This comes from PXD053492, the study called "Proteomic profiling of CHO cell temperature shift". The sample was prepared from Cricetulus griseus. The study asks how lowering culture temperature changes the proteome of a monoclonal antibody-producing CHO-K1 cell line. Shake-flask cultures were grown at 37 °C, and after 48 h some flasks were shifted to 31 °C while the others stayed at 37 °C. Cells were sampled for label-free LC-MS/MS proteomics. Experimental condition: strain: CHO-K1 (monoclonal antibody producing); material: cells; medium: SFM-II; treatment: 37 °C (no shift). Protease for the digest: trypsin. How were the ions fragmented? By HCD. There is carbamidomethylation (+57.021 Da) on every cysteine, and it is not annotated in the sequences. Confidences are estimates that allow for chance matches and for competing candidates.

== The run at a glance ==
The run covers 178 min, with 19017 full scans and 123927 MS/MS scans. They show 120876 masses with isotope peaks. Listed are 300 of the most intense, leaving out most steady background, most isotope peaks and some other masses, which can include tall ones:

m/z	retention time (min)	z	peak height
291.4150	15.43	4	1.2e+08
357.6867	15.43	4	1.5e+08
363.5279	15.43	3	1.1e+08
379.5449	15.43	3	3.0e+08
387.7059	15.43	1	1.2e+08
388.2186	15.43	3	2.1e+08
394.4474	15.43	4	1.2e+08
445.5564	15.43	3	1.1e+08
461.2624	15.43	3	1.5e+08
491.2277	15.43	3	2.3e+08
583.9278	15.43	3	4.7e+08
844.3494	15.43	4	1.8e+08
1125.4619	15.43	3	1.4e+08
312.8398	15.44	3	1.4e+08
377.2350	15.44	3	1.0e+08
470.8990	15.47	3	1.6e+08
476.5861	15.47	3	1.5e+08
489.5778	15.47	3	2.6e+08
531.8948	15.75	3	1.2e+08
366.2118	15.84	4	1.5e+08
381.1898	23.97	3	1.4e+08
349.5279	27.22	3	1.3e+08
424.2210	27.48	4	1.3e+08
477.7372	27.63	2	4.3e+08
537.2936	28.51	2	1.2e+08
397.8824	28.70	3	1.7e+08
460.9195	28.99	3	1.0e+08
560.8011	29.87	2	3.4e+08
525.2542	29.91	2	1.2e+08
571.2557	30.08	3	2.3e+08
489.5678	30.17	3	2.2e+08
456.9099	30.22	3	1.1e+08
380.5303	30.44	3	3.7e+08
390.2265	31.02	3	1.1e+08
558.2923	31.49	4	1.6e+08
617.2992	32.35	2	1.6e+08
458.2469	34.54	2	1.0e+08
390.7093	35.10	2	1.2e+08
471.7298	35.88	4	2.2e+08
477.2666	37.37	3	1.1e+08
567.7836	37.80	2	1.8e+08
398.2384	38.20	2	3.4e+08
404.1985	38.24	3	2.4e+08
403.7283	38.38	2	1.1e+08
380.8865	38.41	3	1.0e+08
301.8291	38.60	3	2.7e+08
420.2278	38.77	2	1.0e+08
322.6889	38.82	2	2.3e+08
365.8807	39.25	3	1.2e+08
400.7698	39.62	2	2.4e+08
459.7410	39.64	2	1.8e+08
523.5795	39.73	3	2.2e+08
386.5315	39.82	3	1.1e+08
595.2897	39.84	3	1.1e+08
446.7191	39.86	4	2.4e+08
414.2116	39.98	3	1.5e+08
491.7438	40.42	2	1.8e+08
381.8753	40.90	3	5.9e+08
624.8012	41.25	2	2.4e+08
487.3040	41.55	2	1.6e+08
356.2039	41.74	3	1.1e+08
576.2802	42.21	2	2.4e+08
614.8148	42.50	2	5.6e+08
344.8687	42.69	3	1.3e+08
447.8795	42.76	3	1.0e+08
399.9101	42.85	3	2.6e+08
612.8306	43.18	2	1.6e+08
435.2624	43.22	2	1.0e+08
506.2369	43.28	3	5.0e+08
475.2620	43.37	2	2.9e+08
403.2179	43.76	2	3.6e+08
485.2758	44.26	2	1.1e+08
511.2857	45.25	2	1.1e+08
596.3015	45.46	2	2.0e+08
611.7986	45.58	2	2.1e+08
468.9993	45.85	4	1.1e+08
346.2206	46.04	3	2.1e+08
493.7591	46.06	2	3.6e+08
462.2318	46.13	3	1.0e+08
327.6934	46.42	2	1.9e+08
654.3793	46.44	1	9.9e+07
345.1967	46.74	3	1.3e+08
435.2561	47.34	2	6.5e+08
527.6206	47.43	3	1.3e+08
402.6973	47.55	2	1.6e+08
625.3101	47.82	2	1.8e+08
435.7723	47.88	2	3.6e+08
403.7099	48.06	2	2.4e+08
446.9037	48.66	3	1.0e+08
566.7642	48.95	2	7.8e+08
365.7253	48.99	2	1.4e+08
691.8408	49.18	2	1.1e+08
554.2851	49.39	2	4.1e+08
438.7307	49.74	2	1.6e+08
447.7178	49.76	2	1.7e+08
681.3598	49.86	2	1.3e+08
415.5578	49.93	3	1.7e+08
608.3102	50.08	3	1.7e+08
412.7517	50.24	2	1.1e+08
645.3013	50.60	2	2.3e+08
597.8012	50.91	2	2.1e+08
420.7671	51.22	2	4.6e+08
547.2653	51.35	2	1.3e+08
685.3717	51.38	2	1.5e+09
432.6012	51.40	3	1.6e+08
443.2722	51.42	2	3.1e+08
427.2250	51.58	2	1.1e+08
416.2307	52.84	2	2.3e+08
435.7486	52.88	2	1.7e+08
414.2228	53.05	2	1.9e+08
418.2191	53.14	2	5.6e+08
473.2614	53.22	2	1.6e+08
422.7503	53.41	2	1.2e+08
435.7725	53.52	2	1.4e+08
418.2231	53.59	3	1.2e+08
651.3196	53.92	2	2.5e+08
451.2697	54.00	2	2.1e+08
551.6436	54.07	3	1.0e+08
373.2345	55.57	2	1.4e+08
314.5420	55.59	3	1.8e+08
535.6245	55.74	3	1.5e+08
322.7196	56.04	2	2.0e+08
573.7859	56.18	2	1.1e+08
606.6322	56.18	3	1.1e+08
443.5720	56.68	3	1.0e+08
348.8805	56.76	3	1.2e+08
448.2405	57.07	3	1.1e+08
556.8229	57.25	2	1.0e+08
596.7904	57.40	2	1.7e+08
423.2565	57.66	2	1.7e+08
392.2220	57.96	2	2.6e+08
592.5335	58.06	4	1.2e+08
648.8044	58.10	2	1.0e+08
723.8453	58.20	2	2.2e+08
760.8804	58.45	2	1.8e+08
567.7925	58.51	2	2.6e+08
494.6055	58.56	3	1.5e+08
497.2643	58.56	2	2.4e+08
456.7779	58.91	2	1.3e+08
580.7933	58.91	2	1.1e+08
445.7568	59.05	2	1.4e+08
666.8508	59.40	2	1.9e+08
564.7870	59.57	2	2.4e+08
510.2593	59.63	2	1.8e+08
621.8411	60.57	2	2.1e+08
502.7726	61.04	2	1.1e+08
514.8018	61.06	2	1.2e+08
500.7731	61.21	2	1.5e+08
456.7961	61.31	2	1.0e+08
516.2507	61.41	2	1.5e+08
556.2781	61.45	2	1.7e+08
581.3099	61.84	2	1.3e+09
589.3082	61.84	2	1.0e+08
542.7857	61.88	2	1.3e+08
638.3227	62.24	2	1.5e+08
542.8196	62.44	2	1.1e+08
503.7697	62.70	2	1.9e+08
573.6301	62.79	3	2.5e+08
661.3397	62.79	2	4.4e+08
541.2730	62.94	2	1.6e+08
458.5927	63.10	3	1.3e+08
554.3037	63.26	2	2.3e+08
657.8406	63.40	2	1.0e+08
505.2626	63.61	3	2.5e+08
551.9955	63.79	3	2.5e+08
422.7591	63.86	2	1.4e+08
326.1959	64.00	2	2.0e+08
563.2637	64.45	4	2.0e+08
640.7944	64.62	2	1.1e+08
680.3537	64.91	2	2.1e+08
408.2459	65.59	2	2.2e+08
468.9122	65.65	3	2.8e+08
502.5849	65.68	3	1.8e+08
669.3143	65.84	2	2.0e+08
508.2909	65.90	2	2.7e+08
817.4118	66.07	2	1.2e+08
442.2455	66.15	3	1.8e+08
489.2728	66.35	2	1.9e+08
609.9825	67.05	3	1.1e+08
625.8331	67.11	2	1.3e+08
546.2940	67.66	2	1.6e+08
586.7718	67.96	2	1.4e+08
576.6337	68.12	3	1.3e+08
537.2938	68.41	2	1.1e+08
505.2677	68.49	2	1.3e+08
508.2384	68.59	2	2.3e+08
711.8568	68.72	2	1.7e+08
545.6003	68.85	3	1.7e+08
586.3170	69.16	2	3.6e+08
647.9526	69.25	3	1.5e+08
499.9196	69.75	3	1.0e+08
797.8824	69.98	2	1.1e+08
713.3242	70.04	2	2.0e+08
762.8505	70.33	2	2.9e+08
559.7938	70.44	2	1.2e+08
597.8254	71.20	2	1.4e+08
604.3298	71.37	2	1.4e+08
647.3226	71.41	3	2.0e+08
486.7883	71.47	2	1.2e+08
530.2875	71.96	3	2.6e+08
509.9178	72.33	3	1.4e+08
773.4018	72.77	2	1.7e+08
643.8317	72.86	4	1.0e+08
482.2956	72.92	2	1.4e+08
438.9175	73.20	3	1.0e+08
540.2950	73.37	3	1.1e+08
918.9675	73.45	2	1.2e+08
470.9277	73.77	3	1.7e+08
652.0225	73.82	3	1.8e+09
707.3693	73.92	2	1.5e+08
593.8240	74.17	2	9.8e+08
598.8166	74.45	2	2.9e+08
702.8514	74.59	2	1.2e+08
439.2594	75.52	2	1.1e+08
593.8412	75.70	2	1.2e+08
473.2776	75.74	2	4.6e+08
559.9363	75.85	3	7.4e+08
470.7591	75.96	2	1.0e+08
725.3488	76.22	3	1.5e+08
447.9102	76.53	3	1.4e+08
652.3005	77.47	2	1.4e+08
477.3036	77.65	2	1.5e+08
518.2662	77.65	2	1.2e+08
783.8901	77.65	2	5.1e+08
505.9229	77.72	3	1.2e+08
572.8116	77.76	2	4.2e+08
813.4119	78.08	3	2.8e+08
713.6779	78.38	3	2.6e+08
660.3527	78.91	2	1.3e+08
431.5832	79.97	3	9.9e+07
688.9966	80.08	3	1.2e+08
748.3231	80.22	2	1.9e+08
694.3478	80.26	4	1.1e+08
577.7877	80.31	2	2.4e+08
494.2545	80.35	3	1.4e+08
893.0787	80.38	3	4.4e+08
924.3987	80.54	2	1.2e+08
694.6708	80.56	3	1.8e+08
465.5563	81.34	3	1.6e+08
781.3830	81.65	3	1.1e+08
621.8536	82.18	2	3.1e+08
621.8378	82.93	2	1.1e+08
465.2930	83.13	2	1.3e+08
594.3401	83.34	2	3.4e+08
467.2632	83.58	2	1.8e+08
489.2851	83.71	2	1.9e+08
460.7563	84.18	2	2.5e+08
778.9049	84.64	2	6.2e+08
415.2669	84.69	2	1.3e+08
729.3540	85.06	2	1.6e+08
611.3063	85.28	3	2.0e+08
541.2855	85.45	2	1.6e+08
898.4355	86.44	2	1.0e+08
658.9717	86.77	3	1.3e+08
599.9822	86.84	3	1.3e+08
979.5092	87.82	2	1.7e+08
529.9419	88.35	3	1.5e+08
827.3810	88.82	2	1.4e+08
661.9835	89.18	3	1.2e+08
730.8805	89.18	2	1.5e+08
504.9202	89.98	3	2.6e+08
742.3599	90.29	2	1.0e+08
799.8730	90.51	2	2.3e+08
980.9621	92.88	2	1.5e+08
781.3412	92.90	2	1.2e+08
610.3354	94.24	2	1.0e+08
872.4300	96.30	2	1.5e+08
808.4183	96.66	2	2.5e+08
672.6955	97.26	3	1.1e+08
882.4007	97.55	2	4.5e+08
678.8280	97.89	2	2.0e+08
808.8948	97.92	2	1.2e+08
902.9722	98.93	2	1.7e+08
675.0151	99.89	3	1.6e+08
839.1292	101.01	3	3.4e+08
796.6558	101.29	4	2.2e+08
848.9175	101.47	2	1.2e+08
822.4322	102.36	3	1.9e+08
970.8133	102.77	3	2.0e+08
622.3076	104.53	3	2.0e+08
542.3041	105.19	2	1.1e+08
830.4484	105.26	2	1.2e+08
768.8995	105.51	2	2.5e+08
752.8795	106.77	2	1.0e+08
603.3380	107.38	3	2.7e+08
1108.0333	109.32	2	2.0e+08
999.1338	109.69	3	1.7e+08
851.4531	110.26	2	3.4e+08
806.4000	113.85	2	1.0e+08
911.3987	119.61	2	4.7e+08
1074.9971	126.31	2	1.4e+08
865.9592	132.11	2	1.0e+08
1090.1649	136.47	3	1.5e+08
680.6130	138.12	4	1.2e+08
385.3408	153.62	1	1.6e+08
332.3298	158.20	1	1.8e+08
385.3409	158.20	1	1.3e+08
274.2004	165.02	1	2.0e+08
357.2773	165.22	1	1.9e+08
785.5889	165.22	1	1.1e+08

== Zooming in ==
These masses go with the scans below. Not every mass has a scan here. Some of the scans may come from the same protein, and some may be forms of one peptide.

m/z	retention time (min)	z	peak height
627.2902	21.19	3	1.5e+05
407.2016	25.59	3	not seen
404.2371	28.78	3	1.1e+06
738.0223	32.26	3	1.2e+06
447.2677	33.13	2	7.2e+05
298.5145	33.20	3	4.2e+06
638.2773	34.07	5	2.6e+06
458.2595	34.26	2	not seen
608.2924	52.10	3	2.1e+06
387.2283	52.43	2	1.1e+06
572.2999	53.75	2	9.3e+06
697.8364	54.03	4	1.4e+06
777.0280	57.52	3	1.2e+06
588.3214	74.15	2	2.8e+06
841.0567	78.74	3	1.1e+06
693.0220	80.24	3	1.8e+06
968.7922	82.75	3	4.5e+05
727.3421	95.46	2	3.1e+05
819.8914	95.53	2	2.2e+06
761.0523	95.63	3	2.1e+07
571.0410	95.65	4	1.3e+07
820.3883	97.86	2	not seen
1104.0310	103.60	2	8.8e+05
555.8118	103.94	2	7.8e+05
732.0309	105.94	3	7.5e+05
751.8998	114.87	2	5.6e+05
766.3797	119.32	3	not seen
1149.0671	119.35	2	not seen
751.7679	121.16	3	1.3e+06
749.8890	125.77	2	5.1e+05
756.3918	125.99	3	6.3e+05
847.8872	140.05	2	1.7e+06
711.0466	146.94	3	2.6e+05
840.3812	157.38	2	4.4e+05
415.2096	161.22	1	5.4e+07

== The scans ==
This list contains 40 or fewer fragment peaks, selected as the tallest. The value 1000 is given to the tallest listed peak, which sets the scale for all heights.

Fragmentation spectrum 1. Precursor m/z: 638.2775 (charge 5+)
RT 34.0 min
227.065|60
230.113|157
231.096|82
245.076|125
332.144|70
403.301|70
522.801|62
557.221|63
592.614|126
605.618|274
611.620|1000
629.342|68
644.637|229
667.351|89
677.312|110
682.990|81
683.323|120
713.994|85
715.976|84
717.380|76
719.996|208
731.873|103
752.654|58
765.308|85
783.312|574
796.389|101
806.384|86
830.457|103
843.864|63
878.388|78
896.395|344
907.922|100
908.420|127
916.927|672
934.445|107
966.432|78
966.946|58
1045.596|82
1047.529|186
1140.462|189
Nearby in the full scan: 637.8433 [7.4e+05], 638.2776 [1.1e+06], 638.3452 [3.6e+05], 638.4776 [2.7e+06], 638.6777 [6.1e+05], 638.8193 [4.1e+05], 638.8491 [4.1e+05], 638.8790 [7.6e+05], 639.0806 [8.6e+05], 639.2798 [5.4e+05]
Best hit: no peptide assigned

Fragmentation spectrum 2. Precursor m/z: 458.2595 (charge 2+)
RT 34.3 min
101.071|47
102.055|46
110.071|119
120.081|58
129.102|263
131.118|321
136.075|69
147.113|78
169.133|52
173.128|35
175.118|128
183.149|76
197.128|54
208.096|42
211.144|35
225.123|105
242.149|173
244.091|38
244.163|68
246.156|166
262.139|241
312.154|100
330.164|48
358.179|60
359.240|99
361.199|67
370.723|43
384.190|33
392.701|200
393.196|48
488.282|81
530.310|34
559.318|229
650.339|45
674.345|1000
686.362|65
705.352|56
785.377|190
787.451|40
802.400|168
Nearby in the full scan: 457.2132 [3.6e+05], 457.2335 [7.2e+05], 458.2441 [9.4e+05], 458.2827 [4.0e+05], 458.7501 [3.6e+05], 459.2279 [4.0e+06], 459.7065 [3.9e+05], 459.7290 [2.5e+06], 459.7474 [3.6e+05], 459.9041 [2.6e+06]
Best hit: not identified
Part of the spectrum fits: LQDAEIAR, charge 2, m/z 458.25; its peaks: y1+ 175.12, b2+ 242.15, y2+ 246.16, y3+ 359.24, y4+ 488.28, y5+ 559.32, y6+ 674.35, y7+ 802.40

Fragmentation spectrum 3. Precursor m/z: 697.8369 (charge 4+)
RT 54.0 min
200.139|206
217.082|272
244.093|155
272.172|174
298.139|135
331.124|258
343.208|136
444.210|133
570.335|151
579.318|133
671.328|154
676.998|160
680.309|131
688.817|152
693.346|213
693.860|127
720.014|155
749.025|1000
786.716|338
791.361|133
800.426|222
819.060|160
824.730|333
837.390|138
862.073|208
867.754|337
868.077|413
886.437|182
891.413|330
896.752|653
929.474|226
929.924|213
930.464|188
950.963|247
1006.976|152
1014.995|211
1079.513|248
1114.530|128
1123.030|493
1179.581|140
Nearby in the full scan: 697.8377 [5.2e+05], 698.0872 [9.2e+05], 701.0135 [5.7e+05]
Best hit: VSENLSEQEEEKAEQKETENLAPR via the M+1 peak (98%)
Peak annotations:
200.14,internal-KA
217.08,internal-SE
244.09,internal-EN
272.17,y2+
298.14,b3-H2O+
331.12,internal-SEN
343.21,y3+
444.21,internal-SENL
570.34,y5+
677.00,y17+++
693.35,y12++
720.01,y18+++
749.03,y19+++
786.72,y20+++
800.43,y7+
824.73,y21+++
867.75,y22+++
886.44,y15++
896.75,y23+++
929.47,y8+
929.92,b16++
950.96,y16++
1015.00,y17++
1079.51,y18++
1114.53,y19-NH3++
1123.03,y19++
1179.58,y20++

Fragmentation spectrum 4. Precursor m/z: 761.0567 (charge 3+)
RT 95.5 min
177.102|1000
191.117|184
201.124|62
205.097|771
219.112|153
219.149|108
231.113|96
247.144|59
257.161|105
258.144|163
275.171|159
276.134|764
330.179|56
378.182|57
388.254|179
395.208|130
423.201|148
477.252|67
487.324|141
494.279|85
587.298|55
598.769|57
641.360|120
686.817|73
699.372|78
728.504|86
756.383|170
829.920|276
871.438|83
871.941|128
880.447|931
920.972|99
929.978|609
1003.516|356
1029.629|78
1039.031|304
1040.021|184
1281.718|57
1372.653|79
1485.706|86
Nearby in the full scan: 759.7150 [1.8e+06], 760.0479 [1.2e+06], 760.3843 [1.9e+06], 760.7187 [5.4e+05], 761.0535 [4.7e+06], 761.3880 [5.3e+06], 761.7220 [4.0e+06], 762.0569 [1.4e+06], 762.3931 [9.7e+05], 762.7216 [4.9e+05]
Best hit: GFAFVTFDDHDSVDKIVIQK (99%)
Peak annotations:
177.10,a2+
191.12,internal-FA-CO
201.12,internal-VT
205.10,b2+
219.11,internal-FA
219.15,internal-FV-CO
247.14,internal-FV
257.16,y2-H2O+
258.14,y2-NH3+
275.17,y2+
276.13,b3+
388.25,y3+
395.21,a4+
423.20,b4+
487.32,y4+
641.36,y11++
728.50,y6+
756.38,y13++
829.92,y14++
871.44,y15-H2O++
871.94,y15-NH3++
880.45,y15++
920.97,y16-H2O++
929.98,y16++
1003.52,y17++
1029.63,y9+
1039.03,y18++
1281.72,y11+

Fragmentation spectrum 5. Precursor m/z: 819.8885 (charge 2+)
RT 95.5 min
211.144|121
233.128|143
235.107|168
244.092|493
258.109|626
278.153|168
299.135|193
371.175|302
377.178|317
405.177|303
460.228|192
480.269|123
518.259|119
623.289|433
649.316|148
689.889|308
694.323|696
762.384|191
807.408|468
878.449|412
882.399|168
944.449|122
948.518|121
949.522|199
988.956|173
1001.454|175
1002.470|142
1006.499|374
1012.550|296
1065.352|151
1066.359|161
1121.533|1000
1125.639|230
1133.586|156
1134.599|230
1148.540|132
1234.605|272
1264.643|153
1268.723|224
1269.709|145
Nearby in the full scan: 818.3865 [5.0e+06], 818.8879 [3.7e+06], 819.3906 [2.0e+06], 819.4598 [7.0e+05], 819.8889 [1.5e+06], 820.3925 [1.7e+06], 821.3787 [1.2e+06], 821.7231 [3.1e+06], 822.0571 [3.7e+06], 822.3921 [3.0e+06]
Best hit: AADFIDQALAYNNGR (90%)
Peak annotations:
235.11,internal-AY
244.09,internal-DQ
258.11,b3+
405.18,b4+
460.23,y4+
518.26,b5+
623.29,y5+
694.32,y6+
807.41,y7+
878.45,y8+
1006.50,y9+
1121.53,y10+
1234.61,y11+

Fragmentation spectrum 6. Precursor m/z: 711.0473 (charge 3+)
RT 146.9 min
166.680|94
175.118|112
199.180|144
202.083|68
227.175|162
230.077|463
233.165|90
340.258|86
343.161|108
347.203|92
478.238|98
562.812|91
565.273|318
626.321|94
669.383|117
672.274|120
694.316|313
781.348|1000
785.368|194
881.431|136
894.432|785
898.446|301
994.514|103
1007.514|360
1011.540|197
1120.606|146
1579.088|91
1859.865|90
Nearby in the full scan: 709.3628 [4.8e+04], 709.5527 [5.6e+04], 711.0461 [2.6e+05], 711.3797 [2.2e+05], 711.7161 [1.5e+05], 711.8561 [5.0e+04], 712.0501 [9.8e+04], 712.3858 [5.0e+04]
Best hit: DNIEEALLLLLISESMATR (99%)
Peak annotations:
175.12,y1+
199.18,internal-LL-CO
202.08,a2+
227.18,internal-LL
230.08,b2+
340.26,internal-LLL
343.16,b3+
347.20,y3+
478.24,y4+
565.27,y5+
672.27,b6+
694.32,y6+
781.35,y7+
785.37,b7+
881.43,b8-NH3+
894.43,y8+
898.45,b8+
994.51,b9-NH3+
1007.51,y9+
1011.54,b9+
1120.61,y10+

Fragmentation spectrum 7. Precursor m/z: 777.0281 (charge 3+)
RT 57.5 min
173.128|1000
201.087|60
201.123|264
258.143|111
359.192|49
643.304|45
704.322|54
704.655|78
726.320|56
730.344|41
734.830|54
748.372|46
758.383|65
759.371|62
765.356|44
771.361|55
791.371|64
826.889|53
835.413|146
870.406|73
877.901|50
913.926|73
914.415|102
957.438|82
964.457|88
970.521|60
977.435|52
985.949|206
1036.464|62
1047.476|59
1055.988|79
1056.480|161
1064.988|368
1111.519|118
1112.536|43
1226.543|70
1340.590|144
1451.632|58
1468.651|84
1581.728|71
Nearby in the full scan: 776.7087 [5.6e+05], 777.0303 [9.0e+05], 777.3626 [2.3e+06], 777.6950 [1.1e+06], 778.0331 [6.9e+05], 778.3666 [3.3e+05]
Best hit: SLGTGSSSALQNDFESENTKEK (99%)
Peak annotations:
173.13,a2+
201.12,b2+
258.14,b3+
359.19,b4+
726.32,y12-NH3++
734.83,y12++
771.36,precursor-NH3+++
791.37,y13++
826.89,y14++
835.41,y7+
870.41,y15++
913.93,y16++
957.44,y17++
964.46,y8+
977.44,y18-NH3++
985.95,y18++
1036.46,y19++
1055.99,y20-H2O++
1056.48,y20-NH3++
1064.99,y20++
1111.52,y9+
1226.54,y10+
1340.59,y11+
1451.63,y12-NH3+
1468.65,y12+

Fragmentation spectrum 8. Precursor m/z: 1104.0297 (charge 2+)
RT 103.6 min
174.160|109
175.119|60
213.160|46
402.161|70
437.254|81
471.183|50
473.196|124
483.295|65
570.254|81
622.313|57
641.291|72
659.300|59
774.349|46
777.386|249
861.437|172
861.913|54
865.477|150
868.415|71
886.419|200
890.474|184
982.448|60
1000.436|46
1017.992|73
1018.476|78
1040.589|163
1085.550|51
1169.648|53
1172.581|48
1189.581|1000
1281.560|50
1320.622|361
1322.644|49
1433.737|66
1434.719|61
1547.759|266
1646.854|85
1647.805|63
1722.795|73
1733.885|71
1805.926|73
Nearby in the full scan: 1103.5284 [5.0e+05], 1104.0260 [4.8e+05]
Best hit: DSAGAASVNLMPSDLPQDVYR via the M+1 peak (99%)
Peak annotations:
175.12,y1+
402.16,b5+
437.25,y3+
473.20,b6+
641.29,b8-H2O+
659.30,b8+
777.39,y6+
868.42,b10-H2O+
886.42,b10+
890.47,y7+
1000.44,b11-NH3+
1172.58,y10-NH3+
1189.58,y10+
1320.62,y11+
1433.74,y12+
1547.76,y13+
1733.89,y15+

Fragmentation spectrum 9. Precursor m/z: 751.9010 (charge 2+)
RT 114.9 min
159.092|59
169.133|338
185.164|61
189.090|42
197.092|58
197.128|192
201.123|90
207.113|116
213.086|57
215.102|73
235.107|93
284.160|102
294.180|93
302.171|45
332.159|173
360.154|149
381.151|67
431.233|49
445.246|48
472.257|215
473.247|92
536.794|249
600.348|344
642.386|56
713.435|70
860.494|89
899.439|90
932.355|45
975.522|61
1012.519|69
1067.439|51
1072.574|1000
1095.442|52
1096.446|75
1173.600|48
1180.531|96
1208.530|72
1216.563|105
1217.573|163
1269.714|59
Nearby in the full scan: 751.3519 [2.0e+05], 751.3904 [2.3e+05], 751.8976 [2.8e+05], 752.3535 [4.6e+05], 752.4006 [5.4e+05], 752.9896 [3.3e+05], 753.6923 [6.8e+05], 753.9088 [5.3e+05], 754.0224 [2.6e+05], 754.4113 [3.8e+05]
Best hit: SFPVPDFIPSQLR (99%)
Peak annotations:
169.13,internal-PV-CO
197.13,internal-PV
207.11,a2+
213.09,internal-PD
235.11,b2+
294.18,internal-PVP
332.16,b3+
360.15,internal-PDF
431.23,b4+
445.25,internal-FIPS
536.79,y9++
600.35,y5+
713.44,y6+
860.49,y7+
975.52,y8+
1072.57,y9+

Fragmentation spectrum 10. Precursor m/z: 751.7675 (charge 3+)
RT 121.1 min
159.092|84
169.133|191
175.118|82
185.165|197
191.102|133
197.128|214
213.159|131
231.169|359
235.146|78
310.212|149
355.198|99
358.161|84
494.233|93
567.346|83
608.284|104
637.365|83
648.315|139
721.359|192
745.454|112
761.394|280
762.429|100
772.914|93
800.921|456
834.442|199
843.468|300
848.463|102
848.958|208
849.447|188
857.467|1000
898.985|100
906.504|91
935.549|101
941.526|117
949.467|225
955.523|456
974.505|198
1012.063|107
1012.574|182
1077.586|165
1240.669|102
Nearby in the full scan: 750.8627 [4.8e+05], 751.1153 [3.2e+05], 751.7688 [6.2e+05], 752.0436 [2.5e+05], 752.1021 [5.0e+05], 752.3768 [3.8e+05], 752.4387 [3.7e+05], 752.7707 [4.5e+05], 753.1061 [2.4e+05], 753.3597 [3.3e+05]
Best hit: NELHNLLDKPQLQGIPVLVL (99%)
Peak annotations:
169.13,internal-PV-CO
197.13,internal-PV
213.16,y2-H2O+
231.17,y2+
310.21,internal-IPV
494.23,b4+
637.37,internal-PQLQGI
721.36,b6+
800.92,b14++
834.44,b7+
848.46,b15-H2O++
848.96,b15-NH3++
857.47,b15++
949.47,b8+
955.52,b17++
1012.06,b18++

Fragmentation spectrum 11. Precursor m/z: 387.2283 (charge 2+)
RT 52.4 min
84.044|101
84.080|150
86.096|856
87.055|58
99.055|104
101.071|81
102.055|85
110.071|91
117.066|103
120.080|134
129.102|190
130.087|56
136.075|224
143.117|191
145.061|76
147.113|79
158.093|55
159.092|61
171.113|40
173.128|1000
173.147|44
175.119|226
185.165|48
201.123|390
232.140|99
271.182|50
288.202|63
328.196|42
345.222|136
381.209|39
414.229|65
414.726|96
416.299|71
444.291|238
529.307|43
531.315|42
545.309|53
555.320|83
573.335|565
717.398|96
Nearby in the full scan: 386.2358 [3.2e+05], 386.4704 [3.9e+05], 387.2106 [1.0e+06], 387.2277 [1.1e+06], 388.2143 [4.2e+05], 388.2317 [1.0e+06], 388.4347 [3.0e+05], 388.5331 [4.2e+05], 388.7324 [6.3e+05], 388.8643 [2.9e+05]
Best hit: SLEVLGR (99%)
Peak annotations:
84.04,immonium E-H2O
86.10,immonium L/I
102.06,immonium E
143.12,internal-LG-CO
158.09,y1-NH3+
171.11,internal-LG
173.13,a2+
175.12,y1+
201.12,b2+
232.14,y2+
328.20,y3-NH3+
345.22,y3+
444.29,y4+
555.32,y5-H2O+
573.34,y5+

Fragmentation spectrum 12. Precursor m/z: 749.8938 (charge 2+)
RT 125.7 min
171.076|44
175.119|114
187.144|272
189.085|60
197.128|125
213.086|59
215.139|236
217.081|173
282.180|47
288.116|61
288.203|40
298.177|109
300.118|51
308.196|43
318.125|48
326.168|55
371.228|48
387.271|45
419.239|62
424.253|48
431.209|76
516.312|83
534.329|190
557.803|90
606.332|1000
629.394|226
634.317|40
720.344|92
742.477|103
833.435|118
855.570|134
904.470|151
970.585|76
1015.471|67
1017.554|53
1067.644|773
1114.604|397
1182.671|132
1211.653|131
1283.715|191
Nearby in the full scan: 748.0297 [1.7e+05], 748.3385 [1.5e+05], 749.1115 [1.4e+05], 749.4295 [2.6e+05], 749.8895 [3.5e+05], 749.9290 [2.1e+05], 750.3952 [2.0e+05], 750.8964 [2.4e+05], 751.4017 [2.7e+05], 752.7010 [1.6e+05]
Best hit: TDAPPLALWDIMR (90%)
Peak annotations:
175.12,y1+
189.09,a2+
217.08,b2+
282.18,internal-PLA
288.12,b3+
308.20,internal-PPL
419.24,y3+
557.80,y9++
606.33,y10++
720.34,y5+
833.44,y6+
904.47,y7+
1017.55,y8+
1114.60,y9+
1211.65,y10+
Looks chimeric with: LTTDPDLILEVLR, charge 2, m/z 749.43; its peaks: b2+ 215.14, y2+ 288.20, y3+ 387.27, b4+ 431.21, y4+ 516.31, y5+ 629.39, y6+ 742.48, y8+ 970.59, y9+ 1067.64, y10+ 1182.67, y11+ 1283.72

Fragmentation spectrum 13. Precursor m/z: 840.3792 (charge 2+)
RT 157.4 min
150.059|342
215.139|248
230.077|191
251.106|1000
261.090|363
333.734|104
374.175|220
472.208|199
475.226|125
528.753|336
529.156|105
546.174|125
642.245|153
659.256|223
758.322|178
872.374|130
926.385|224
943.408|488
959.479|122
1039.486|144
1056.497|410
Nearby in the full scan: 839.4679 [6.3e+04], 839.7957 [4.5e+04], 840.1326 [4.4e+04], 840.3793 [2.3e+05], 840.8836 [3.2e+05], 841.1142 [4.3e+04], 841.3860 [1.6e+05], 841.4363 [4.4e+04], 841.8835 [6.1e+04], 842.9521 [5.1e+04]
Best hit: NN(deam)SNDIVNAIMELTM (45%); N(deam)NSNDIVNAIMELTM (45%)
Peak annotations, assuming the first:
150.06,y1+
215.14,internal-LT
230.08,b2+
251.11,y2+
261.09,internal-ME
374.18,internal-IME
475.23,y4-H2O+
529.16,b5-NH3+
546.17,b5+
642.25,b6-NH3+
659.26,b6+
758.32,b7+
872.37,b8+
926.39,b9-NH3+
943.41,b9+
1039.49,b10-NH3+
1056.50,b10+

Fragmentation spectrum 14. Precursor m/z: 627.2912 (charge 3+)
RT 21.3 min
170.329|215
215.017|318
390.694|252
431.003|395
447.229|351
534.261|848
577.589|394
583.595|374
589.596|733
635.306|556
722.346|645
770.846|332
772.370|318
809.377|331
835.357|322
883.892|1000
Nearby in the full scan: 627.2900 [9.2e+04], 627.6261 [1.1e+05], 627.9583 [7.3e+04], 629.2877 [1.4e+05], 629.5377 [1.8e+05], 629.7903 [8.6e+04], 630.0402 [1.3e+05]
Best hit: IPEGDKDTGGTSSTSGSGAR (90%)
Peak annotations:
447.23,y5+
534.26,y6+
589.60,y19+++
635.31,y7+
722.35,y8+
770.85,y17++
809.38,y9+
835.36,y18++
883.89,y19++

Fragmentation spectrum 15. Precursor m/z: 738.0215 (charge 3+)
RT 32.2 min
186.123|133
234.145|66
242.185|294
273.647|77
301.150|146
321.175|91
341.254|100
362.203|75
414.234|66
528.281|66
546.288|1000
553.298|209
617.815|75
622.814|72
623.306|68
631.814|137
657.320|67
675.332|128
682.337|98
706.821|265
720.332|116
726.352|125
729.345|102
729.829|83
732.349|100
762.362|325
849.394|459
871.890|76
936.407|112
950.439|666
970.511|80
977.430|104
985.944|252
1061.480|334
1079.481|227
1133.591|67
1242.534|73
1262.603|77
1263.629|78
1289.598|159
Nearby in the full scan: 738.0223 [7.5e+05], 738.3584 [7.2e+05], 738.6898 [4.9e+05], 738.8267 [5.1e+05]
Best hit: LKVEKEENYETSSEPGASSK (99%)
Peak annotations:
234.15,y2+
242.19,b2+
273.65,y6++
321.18,y3+
341.25,b3+
528.28,y6-H2O+
546.29,y6+
622.81,b10-H2O++
623.31,b10-NH3++
631.81,b10++
657.32,y7-H2O+
675.33,y7+
682.34,b11++
732.35,precursor-NH3+++
762.36,y8+
849.39,y9+
871.89,y16++
936.41,y17++
950.44,y10+
970.51,b8+
977.43,y18-NH3++
985.94,y18++
1061.48,y11-H2O+
1079.48,y11+
1133.59,b9+
1242.53,y12+

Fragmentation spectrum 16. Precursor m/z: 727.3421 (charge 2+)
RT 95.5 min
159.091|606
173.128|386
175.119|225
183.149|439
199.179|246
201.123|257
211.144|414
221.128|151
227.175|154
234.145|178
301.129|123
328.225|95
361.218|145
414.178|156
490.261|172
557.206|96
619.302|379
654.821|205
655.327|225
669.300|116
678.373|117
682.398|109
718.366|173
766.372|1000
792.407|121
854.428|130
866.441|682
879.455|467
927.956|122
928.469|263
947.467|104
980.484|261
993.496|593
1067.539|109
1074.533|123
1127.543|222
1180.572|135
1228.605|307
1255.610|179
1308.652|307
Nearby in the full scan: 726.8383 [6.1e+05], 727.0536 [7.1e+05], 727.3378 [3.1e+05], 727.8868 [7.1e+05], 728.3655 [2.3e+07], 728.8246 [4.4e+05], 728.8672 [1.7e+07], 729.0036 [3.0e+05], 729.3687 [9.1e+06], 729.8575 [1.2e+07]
Best hit: EGSWNLFEESVR via the M+1 peak (99%)
Peak annotations:
159.09,immonium W
175.12,y1+
361.22,y3+
490.26,y4+
619.30,y5+
669.30,b6-H2O+
766.37,y6+
879.46,y7+
993.50,y8+

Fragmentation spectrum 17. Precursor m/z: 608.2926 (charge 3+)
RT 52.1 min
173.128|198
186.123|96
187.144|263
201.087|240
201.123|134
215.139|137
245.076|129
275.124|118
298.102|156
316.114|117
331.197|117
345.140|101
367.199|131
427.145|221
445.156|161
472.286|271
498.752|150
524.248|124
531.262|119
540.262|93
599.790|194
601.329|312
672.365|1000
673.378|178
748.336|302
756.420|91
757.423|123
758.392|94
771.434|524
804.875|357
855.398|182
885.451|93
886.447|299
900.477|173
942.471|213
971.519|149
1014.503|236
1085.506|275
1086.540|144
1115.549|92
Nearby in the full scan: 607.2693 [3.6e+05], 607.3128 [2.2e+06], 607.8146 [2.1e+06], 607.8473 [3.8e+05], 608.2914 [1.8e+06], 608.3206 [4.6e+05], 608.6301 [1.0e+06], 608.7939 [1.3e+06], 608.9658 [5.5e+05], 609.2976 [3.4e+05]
Best hit: LTLSEGHPETPVDGDAGK (90%)
Peak annotations:
186.12,y2-H2O+
187.14,a2+
215.14,b2+
748.34,y15++
804.88,y16++
855.40,y17++
1085.51,y11+

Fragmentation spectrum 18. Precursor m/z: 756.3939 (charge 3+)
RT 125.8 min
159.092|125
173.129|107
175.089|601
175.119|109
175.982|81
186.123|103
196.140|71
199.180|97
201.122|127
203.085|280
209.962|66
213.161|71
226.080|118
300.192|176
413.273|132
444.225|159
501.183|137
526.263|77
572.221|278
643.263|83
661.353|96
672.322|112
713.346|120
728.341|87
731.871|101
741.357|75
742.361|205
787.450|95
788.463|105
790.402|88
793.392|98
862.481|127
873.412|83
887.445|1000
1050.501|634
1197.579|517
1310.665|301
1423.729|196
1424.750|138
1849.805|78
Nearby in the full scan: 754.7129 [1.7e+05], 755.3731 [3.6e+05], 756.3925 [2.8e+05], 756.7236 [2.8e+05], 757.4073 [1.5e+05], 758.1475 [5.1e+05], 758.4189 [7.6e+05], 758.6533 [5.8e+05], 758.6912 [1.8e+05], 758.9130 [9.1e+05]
Best hit: AMENVLSVLLFYPEDEAAKK (90%)
Peak annotations:
173.13,internal-LS-CO
175.09,a2+
201.12,internal-LS
203.09,b2+
213.16,internal-VL
300.19,internal-VLS
413.27,internal-LSVL
444.23,y8++
661.35,y6+
728.34,b7-NH3+
790.40,y7+
887.45,y8+
1050.50,y9+
1197.58,y10+
1310.67,y11+
1423.73,y12+

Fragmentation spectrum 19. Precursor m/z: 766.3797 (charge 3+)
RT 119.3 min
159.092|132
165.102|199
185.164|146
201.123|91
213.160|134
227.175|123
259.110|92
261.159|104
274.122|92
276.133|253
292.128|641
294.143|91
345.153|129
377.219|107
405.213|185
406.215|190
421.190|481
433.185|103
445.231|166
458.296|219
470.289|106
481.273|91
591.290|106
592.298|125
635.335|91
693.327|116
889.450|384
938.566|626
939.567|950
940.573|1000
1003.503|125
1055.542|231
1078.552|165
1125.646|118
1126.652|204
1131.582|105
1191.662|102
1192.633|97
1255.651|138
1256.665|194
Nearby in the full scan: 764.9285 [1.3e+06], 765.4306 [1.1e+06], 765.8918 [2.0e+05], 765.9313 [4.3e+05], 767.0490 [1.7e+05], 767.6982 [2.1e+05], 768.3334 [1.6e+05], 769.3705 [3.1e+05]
Best hit: IVFPNANEVFYNPVQEFNR (90%)
Peak annotations:
185.16,a2+
213.16,b2+
445.23,y7++
693.33,y5+
889.45,y7+
1003.50,y8+
1131.58,b10+
Looks chimeric with: SGFLWPGLNVPLTK, charge 2, m/z 764.93; its peaks: b3+ 292.13, b4+ 405.21, y4+ 458.30, b5+ 591.29, y9+ 938.57

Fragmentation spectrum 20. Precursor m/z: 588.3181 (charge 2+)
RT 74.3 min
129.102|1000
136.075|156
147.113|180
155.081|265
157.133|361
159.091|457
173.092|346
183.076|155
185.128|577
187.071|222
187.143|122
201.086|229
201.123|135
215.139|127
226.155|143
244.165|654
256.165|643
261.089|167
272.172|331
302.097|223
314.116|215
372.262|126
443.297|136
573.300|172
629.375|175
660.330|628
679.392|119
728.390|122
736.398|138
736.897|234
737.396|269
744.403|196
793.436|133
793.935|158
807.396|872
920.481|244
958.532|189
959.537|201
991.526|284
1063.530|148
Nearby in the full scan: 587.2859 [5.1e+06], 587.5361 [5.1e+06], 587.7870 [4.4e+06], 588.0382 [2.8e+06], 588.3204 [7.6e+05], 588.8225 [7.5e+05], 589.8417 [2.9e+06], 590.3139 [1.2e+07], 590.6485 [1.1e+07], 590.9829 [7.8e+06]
Best hit: LAALFSTAEPR (90%)
Peak annotations:
157.13,a2+
185.13,b2+
256.17,b3+
272.17,y2+
573.30,y5+
660.33,y6+
807.40,y7+
920.48,y8+
991.53,y9+

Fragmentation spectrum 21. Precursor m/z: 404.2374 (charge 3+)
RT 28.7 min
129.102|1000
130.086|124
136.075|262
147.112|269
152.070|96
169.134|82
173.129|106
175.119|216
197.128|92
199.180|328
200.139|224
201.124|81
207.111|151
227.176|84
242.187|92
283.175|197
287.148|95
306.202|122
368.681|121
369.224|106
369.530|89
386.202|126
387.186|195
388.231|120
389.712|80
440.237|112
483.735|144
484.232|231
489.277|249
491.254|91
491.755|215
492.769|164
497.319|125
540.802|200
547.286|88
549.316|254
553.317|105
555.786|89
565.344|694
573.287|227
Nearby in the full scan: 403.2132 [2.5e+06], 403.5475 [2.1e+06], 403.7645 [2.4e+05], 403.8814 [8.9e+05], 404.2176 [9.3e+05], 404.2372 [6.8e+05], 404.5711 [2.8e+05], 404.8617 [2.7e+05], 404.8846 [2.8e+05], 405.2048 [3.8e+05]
Best hit: ILRNPQTGVGR (99%)
Peak annotations:
175.12,y1+
199.18,a2+
227.18,b2+
386.20,internal-QTGV
388.23,y4+
489.28,y5+
492.77,y9++
497.32,b4+
540.80,y10-NH3++
549.32,y10++

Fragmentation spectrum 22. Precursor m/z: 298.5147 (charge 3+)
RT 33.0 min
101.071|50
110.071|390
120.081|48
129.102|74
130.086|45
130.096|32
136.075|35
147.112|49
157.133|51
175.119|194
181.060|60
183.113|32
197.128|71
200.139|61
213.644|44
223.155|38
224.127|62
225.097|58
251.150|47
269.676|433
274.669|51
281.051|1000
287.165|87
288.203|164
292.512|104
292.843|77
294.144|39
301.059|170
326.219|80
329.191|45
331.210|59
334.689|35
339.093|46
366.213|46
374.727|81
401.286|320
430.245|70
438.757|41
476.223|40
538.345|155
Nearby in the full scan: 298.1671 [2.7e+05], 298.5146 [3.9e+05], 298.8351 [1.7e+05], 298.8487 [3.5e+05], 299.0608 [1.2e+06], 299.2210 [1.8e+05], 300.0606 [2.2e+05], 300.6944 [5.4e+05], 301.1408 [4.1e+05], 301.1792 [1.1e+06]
Best hit: QNIHLIR (90%)
Peak annotations:
101.07,a1+
110.07,immonium H
175.12,y1+
223.16,internal-IH-CO
225.10,b2-H2O+
251.15,internal-IH
269.68,y4++
288.20,y2+
292.51,precursor-H2O+++
292.84,precursor-NH3+++
326.22,y5++
374.73,y6-NH3++
401.29,y3+
476.22,b4-NH3+
538.35,y4+

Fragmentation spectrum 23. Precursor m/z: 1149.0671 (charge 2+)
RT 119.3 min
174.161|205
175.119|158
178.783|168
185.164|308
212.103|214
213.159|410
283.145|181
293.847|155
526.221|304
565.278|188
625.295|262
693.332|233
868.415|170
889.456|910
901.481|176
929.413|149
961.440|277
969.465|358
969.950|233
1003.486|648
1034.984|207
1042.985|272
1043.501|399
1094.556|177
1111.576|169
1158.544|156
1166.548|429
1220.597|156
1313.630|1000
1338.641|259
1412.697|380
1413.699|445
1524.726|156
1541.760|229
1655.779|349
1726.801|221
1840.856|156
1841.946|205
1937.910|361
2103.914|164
Same neutral mass as scan 19, in a different charge state and at about the same time. Recurring here: that scan's b2+, y5+, y7+ and y8+.
Best hit: IVFPNANEVFYNPVQEFNR (99%)
Peak annotations:
175.12,y1+
185.16,a2+
212.10,internal-PN
213.16,b2+
526.22,internal-PNANE
565.28,y4+
625.30,internal-PNANEV
693.33,y5+
868.42,b8-NH3+
889.46,y7+
969.47,y16++
1003.49,y8+
1042.99,y17++
1166.55,y9+
1313.63,y10+
1412.70,y11+
1413.70,y11+ 13C
1524.73,y12-NH3+
1541.76,y12+
1655.78,y13+
1726.80,y14+
1840.86,y15+
1937.91,y16+

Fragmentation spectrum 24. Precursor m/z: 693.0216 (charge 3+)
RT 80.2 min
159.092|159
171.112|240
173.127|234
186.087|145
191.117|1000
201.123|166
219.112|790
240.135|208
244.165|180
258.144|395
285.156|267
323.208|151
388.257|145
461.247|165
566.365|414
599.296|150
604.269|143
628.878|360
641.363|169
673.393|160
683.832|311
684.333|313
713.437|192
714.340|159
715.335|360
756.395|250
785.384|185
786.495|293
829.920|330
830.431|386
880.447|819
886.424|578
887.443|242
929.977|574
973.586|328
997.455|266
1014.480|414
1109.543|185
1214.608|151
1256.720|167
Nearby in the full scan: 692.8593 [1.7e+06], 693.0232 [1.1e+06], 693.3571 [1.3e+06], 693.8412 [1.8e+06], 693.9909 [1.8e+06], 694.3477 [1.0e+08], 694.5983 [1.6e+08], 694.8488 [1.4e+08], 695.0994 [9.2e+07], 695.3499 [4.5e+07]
Compared with scan 4, the neutral mass is about 204.11 Da lighter. Shared peaks include that scan's y3+, y11++, y13++, y14++, y15++ and y16++.
Best hit: AFVTFDDHDSVDKIVIQK (90%)
Peak annotations:
191.12,a2+
219.11,b2+
244.17,y4++
258.14,y2-NH3+
388.26,y3+
641.36,y11++
756.40,y13++
829.92,y14++
880.45,y15++
929.98,y16++

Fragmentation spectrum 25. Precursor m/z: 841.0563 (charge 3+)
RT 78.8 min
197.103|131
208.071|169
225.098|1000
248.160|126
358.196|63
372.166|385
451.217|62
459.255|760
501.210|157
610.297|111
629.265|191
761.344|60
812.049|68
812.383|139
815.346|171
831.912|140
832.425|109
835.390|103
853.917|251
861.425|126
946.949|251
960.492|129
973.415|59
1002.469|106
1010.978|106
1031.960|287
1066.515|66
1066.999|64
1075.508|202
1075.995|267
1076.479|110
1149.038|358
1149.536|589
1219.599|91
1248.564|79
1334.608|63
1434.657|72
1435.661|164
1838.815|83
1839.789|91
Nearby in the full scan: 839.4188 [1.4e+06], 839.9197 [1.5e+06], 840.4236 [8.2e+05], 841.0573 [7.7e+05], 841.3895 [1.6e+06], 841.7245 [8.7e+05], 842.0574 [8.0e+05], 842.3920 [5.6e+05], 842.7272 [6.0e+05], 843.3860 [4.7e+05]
Best hit: SHFEQWGTLTDCVVMRDPNTK (99%)
Peak annotations:
197.10,a2+
225.10,b2+
248.16,y2+
372.17,b3+
459.26,y4+
501.21,b4+
610.30,y10++
629.27,b5+
812.05,y20+++
812.38,y20+++ 13C
815.35,b6+
835.39,precursor-NH3+++
853.92,y15++
861.43,y7+
946.95,y16++
960.49,y8+
973.42,b8+
1002.47,y17-NH3++
1010.98,y17++
1031.96,b17++
1067.00,y18-NH3++
1075.51,y18++
1149.04,y19++
1149.54,y19++ 13C
1219.60,y10+
1334.61,y11+
1435.66,y12+

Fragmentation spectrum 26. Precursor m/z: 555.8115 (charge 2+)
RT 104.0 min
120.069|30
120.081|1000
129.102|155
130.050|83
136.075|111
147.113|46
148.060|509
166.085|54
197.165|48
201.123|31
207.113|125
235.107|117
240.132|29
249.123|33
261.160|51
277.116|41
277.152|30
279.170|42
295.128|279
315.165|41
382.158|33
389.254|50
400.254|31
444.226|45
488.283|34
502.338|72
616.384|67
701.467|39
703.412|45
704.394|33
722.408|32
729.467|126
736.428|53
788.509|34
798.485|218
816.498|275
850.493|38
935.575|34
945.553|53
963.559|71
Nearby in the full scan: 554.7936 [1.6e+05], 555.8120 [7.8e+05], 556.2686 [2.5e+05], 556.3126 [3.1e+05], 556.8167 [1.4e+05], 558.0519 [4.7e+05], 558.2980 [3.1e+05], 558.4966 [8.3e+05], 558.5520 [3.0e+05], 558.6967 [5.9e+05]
Best hit: KLFIGGLSFE (99%)
Peak annotations:
120.08,immonium F
130.05,y1-H2O+
148.06,y1+
201.12,internal-LS
207.11,internal-SF-CO
235.11,internal-SF
261.16,internal-LF
277.12,y2-H2O+
295.13,y2+
315.17,internal-GGLS
382.16,y3+
389.25,b3+
502.34,b4+
616.38,b6+
701.47,a7+
729.47,b7+
798.49,b8-H2O+
816.50,b8+
935.58,a9+
945.55,b9-H2O+
963.56,b9+

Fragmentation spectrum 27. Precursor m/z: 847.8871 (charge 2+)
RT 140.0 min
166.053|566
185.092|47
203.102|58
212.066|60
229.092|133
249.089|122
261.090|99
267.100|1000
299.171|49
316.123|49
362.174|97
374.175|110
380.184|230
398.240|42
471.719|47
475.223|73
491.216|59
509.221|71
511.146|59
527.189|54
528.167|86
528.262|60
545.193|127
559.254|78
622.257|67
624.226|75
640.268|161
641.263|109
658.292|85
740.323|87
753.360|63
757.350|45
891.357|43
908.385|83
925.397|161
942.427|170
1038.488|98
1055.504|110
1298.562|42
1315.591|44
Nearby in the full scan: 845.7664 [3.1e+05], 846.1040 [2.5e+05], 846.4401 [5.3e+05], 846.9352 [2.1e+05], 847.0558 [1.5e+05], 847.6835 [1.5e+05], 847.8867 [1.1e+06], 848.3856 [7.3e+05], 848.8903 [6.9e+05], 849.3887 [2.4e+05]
Best hit: NNSNDIVNAIMELTM(ox) (99%)
Peak annotations:
166.05,y1+
203.10,y2-CH4SO+
212.07,b2-NH3+
229.09,b2+
249.09,y2-H2O+
261.09,internal-ME
267.10,y2+
299.17,internal-NAI
316.12,b3+
362.17,y3-H2O+
374.18,internal-IME
380.18,y3+
398.24,internal-IVNA
475.22,internal-MELT
491.22,y4-H2O+
509.22,y4+
527.19,b5-H2O+
528.17,b5-NH3+
545.19,b5+
622.26,y5-H2O+
640.27,y5+
740.32,b7-NH3+
753.36,y6+
757.35,b7+
925.40,b9-NH3+
942.43,b9+
1038.49,b10-NH3+
1055.50,b10+
1298.56,b12-NH3+
1315.59,b12+

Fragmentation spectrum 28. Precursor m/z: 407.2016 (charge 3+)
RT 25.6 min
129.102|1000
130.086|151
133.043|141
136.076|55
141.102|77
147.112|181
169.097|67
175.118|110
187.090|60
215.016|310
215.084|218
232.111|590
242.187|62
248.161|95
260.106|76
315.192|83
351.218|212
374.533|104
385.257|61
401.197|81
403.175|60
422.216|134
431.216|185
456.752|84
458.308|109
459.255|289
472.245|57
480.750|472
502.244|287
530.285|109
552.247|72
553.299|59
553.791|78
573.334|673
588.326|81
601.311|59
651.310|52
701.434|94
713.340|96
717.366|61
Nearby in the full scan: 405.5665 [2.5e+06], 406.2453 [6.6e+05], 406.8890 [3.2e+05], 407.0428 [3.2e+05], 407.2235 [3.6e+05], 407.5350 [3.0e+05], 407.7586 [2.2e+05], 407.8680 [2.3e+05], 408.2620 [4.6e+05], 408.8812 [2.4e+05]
Best hit: CVVMRDPNTK (99%)
Peak annotations:
129.10,y1-H2O+
130.09,y1-NH3+
133.04,a1+
147.11,y1+
232.11,a2+
248.16,y2+
260.11,b2+
401.20,precursor-H2O+++
403.18,internal-MRD
431.22,y7++
459.26,y4+
480.75,y8++
502.24,internal-VMRD
530.29,y9++

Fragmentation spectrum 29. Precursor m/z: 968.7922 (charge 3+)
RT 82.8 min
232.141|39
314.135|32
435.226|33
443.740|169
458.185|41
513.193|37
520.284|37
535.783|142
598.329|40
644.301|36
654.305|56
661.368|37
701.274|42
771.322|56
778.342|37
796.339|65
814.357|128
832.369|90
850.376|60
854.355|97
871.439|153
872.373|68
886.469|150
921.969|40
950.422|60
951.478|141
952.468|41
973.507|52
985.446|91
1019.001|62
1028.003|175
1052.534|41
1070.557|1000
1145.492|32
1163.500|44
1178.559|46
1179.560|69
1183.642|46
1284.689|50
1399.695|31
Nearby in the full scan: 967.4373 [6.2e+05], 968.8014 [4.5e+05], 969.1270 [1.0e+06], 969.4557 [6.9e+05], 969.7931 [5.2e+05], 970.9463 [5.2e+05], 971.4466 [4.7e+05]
Best hit: STSDSASTLPDTPGTSDTLPSPQTNTLGR (90%)
Peak annotations:
232.14,y2+
314.14,internal-PDT
435.23,y8-NH3++
443.74,y8++
458.19,internal-PGTSD
535.78,y10++
661.37,y6+
832.37,b9-H2O+
850.38,b9+
871.44,y17++
886.47,y8+
921.97,y18++
973.51,y9+
1019.00,y20-H2O++
1028.00,y20++
1070.56,y10+
1145.49,b12-H2O+
1163.50,b12+
1183.64,y11+
1284.69,y12+

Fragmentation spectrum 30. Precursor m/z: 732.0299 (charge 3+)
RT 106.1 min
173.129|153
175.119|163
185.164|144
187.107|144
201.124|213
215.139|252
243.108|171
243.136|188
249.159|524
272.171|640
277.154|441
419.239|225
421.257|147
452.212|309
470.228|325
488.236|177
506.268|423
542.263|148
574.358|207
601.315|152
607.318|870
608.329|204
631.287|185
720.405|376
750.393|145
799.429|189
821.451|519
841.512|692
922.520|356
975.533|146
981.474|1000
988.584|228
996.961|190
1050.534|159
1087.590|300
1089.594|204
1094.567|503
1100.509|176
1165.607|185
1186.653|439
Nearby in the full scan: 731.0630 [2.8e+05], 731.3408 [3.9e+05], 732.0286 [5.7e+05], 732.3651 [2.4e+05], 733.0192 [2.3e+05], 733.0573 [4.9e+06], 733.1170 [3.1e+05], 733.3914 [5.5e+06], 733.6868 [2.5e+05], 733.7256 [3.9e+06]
Best hit: EATSVLGENQALCTITSFPR (99%)
Peak annotations:
175.12,y1+
187.11,internal-SV
215.14,internal-TI
243.11,internal-NQ
272.17,y2+
419.24,y3+
470.23,b5-H2O+
488.24,b5+
506.27,y4+
601.32,b6+
607.32,y5+
720.41,y6+
821.45,y7+
981.47,y8+
1094.57,y9+
1100.51,b11+
1165.61,y10+

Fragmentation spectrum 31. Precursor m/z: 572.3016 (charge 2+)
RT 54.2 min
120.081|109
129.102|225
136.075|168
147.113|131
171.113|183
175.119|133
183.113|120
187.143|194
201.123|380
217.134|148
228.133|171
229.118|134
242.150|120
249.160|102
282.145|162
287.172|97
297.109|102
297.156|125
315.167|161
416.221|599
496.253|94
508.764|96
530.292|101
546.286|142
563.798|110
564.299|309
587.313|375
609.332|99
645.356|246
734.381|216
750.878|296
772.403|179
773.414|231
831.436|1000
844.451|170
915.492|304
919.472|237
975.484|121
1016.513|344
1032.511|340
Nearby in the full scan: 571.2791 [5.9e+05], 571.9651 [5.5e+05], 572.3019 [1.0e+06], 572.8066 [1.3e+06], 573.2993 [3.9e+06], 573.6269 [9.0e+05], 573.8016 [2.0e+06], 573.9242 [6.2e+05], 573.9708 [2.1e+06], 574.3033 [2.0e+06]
Best hit: EVAAQVEELR (99%)
Peak annotations:
175.12,y1+
201.12,a2+
229.12,b2+
242.15,internal-VAA
282.15,b3-H2O+
546.29,y4+
645.36,y5+
773.41,y6+
844.45,y7+
915.49,y8+

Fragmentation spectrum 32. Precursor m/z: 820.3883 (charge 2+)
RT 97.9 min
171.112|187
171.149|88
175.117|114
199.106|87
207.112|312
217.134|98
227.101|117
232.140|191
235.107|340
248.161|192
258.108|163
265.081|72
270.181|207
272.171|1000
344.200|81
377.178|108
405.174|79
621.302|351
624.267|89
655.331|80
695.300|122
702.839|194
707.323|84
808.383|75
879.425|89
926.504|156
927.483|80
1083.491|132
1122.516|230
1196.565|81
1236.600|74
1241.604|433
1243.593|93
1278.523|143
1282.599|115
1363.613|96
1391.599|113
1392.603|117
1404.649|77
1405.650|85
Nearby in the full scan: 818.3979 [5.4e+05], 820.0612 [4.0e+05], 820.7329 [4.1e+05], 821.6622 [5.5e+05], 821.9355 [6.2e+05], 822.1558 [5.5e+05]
Relative to scan 5, this peptide measures about 1.00 Da heavier. The peaks in common include scan 5's b3+ and b4+. Moved by the same mass: that scan's y10+ to 1122.52.
Best hit: AADFIDQALAYNN(deam)GR (95%)
Peak annotations:
175.12,y1+
232.14,y2+
258.11,b3+
377.18,a4+
405.17,b4+
624.27,y5+
695.30,y6+
808.38,y7+
879.43,y8+
1122.52,y10+
1391.60,b13-NH3+
1392.60,b13-NH3+ 13C

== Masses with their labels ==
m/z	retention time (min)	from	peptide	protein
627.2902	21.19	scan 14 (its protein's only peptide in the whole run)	IPEGDKDTGGTSSTSGSGAR	Fosl1 (rests on one peptide)
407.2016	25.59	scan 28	CVVMRDPNTK	Hnrnpa1
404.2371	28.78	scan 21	ILRNPQTGVGR	Rbm34
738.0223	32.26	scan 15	LKVEKEENYETSSEPGASSK	Swi5-dependent recombination DNA repair protein 1 homolog (A0A8C2M753)
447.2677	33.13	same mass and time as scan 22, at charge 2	QNIHLIR	Rsl24d1
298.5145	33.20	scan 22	QNIHLIR	Rsl24d1
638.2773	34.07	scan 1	unknown	-
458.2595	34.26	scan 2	unknown	-
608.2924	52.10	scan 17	LTLSEGHPETPVDGDAGK	Protein prune homolog 2 (A0A9J7JK96)
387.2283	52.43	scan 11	SLEVLGR	P3h3
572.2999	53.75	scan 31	EVAAQVEELR	DNA-directed RNA polymerase (G3HF40)
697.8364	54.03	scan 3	VSENLSEQEEEKAEQKETENLAPR via the M+1 peak	tRNA (guanine(26)-N(2))-dimethyltransferase (A0A061IFK6)
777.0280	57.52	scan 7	SLGTGSSSALQNDFESENTKEK	Swi5-dependent recombination DNA repair protein 1 homolog (A0A8C2M753)
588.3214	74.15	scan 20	LAALFSTAEPR	Rbm34
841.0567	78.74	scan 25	SHFEQWGTLTDCVVMRDPNTK	Hnrnpa1
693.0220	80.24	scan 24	AFVTFDDHDSVDKIVIQK	Hnrnpa1
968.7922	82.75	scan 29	STSDSASTLPDTPGTSDTLPSPQTNTLGR	Swi5-dependent recombination DNA repair protein 1 homolog (A0A8C2M753)
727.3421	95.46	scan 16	EGSWNLFEESVR via the M+1 peak	Protein prune homolog 2 (A0A9J7JK96)
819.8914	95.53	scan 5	AADFIDQALAYNNGR	Dusp3
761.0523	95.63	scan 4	GFAFVTFDDHDSVDKIVIQK	Hnrnpa1
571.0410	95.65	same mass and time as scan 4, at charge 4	GFAFVTFDDHDSVDKIVIQK	Hnrnpa1
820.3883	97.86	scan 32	AADFIDQALAYNN(deam)GR	Dusp3
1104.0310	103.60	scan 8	DSAGAASVNLMPSDLPQDVYR via the M+1 peak	DNA-directed RNA polymerase (G3HF40)
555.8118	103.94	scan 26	KLFIGGLSFE	Hnrnpa1
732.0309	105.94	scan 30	EATSVLGENQALCTITSFPR	Gclc
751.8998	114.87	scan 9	SFPVPDFIPSQLR	P3h3
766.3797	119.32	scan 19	IVFPNANEVFYNPVQEFNR	tRNA (guanine(26)-N(2))-dimethyltransferase (A0A061IFK6)
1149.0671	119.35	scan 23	IVFPNANEVFYNPVQEFNR	tRNA (guanine(26)-N(2))-dimethyltransferase (A0A061IFK6)
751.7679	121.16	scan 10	NELHNLLDKPQLQGIPVLVL	Arl8a
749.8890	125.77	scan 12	TDAPPLALWDIMR	tRNA (guanine(26)-N(2))-dimethyltransferase (A0A061IFK6)
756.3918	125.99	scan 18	AMENVLSVLLFYPEDEAAKK	P3h3
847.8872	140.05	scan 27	NNSNDIVNAIMELTM(ox)	Nascent polypeptide-associated complex subunit alpha (A0A8C2QLF0)
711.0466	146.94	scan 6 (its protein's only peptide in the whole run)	DNIEEALLLLLISESMATR	Ttc7a (rests on one peptide)
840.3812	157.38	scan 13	NN(deam)SNDIVNAIMELTM (site uncertain)	Nascent polypeptide-associated complex subunit alpha (A0A8C2QLF0)
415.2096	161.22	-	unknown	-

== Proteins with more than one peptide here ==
- Scans 3, 12, 19 and 23: 3 peptides of tRNA (guanine(26)-N(2))-dimethyltransferase (H671_3g9520, A0A061IFK6). These scans cover residues 27-45, 78-101 and 457-469 of its 746 residues.
- Scans 4, 24, 25, 26 and 28: 5 peptides of Heterogeneous nuclear ribonucleoprotein A1 (Hnrnpa1, A0A8C2M0H3). These scans cover residues 15-24, 32-52 and 147-166 of its 373 residues.
- Scans 7, 15 and 29: 3 peptides of Swi5-dependent recombination DNA repair protein 1 homolog (LOC100755061, A0A8C2M753). These scans cover residues 152-180, 208-227 and 260-281 of its 375 residues.
- Scans 8 and 31: 2 peptides of DNA-directed RNA polymerase (I79_009193, G3HF40). These scans cover residues 905-935 of its 1232 residues.
- Scans 9, 11 and 18: 3 peptides of procollagen-proline 3-dioxygenase (P3h3, A0A8C2LBU3). These scans cover residues 69-75, 306-318 and 333-352 of its 736 residues.
- Scans 16 and 17: 2 peptides of Protein prune homolog 2 (LOC100767704, A0A9J7JK96). These scans cover residues 913-924 and 2296-2313 of its 3083 residues.
- Scans 20 and 21: 2 peptides of RNA-binding protein 34 (Rbm34, A0A9J7GYA2). These scans cover residues 54-64 and 316-326 of its 425 residues.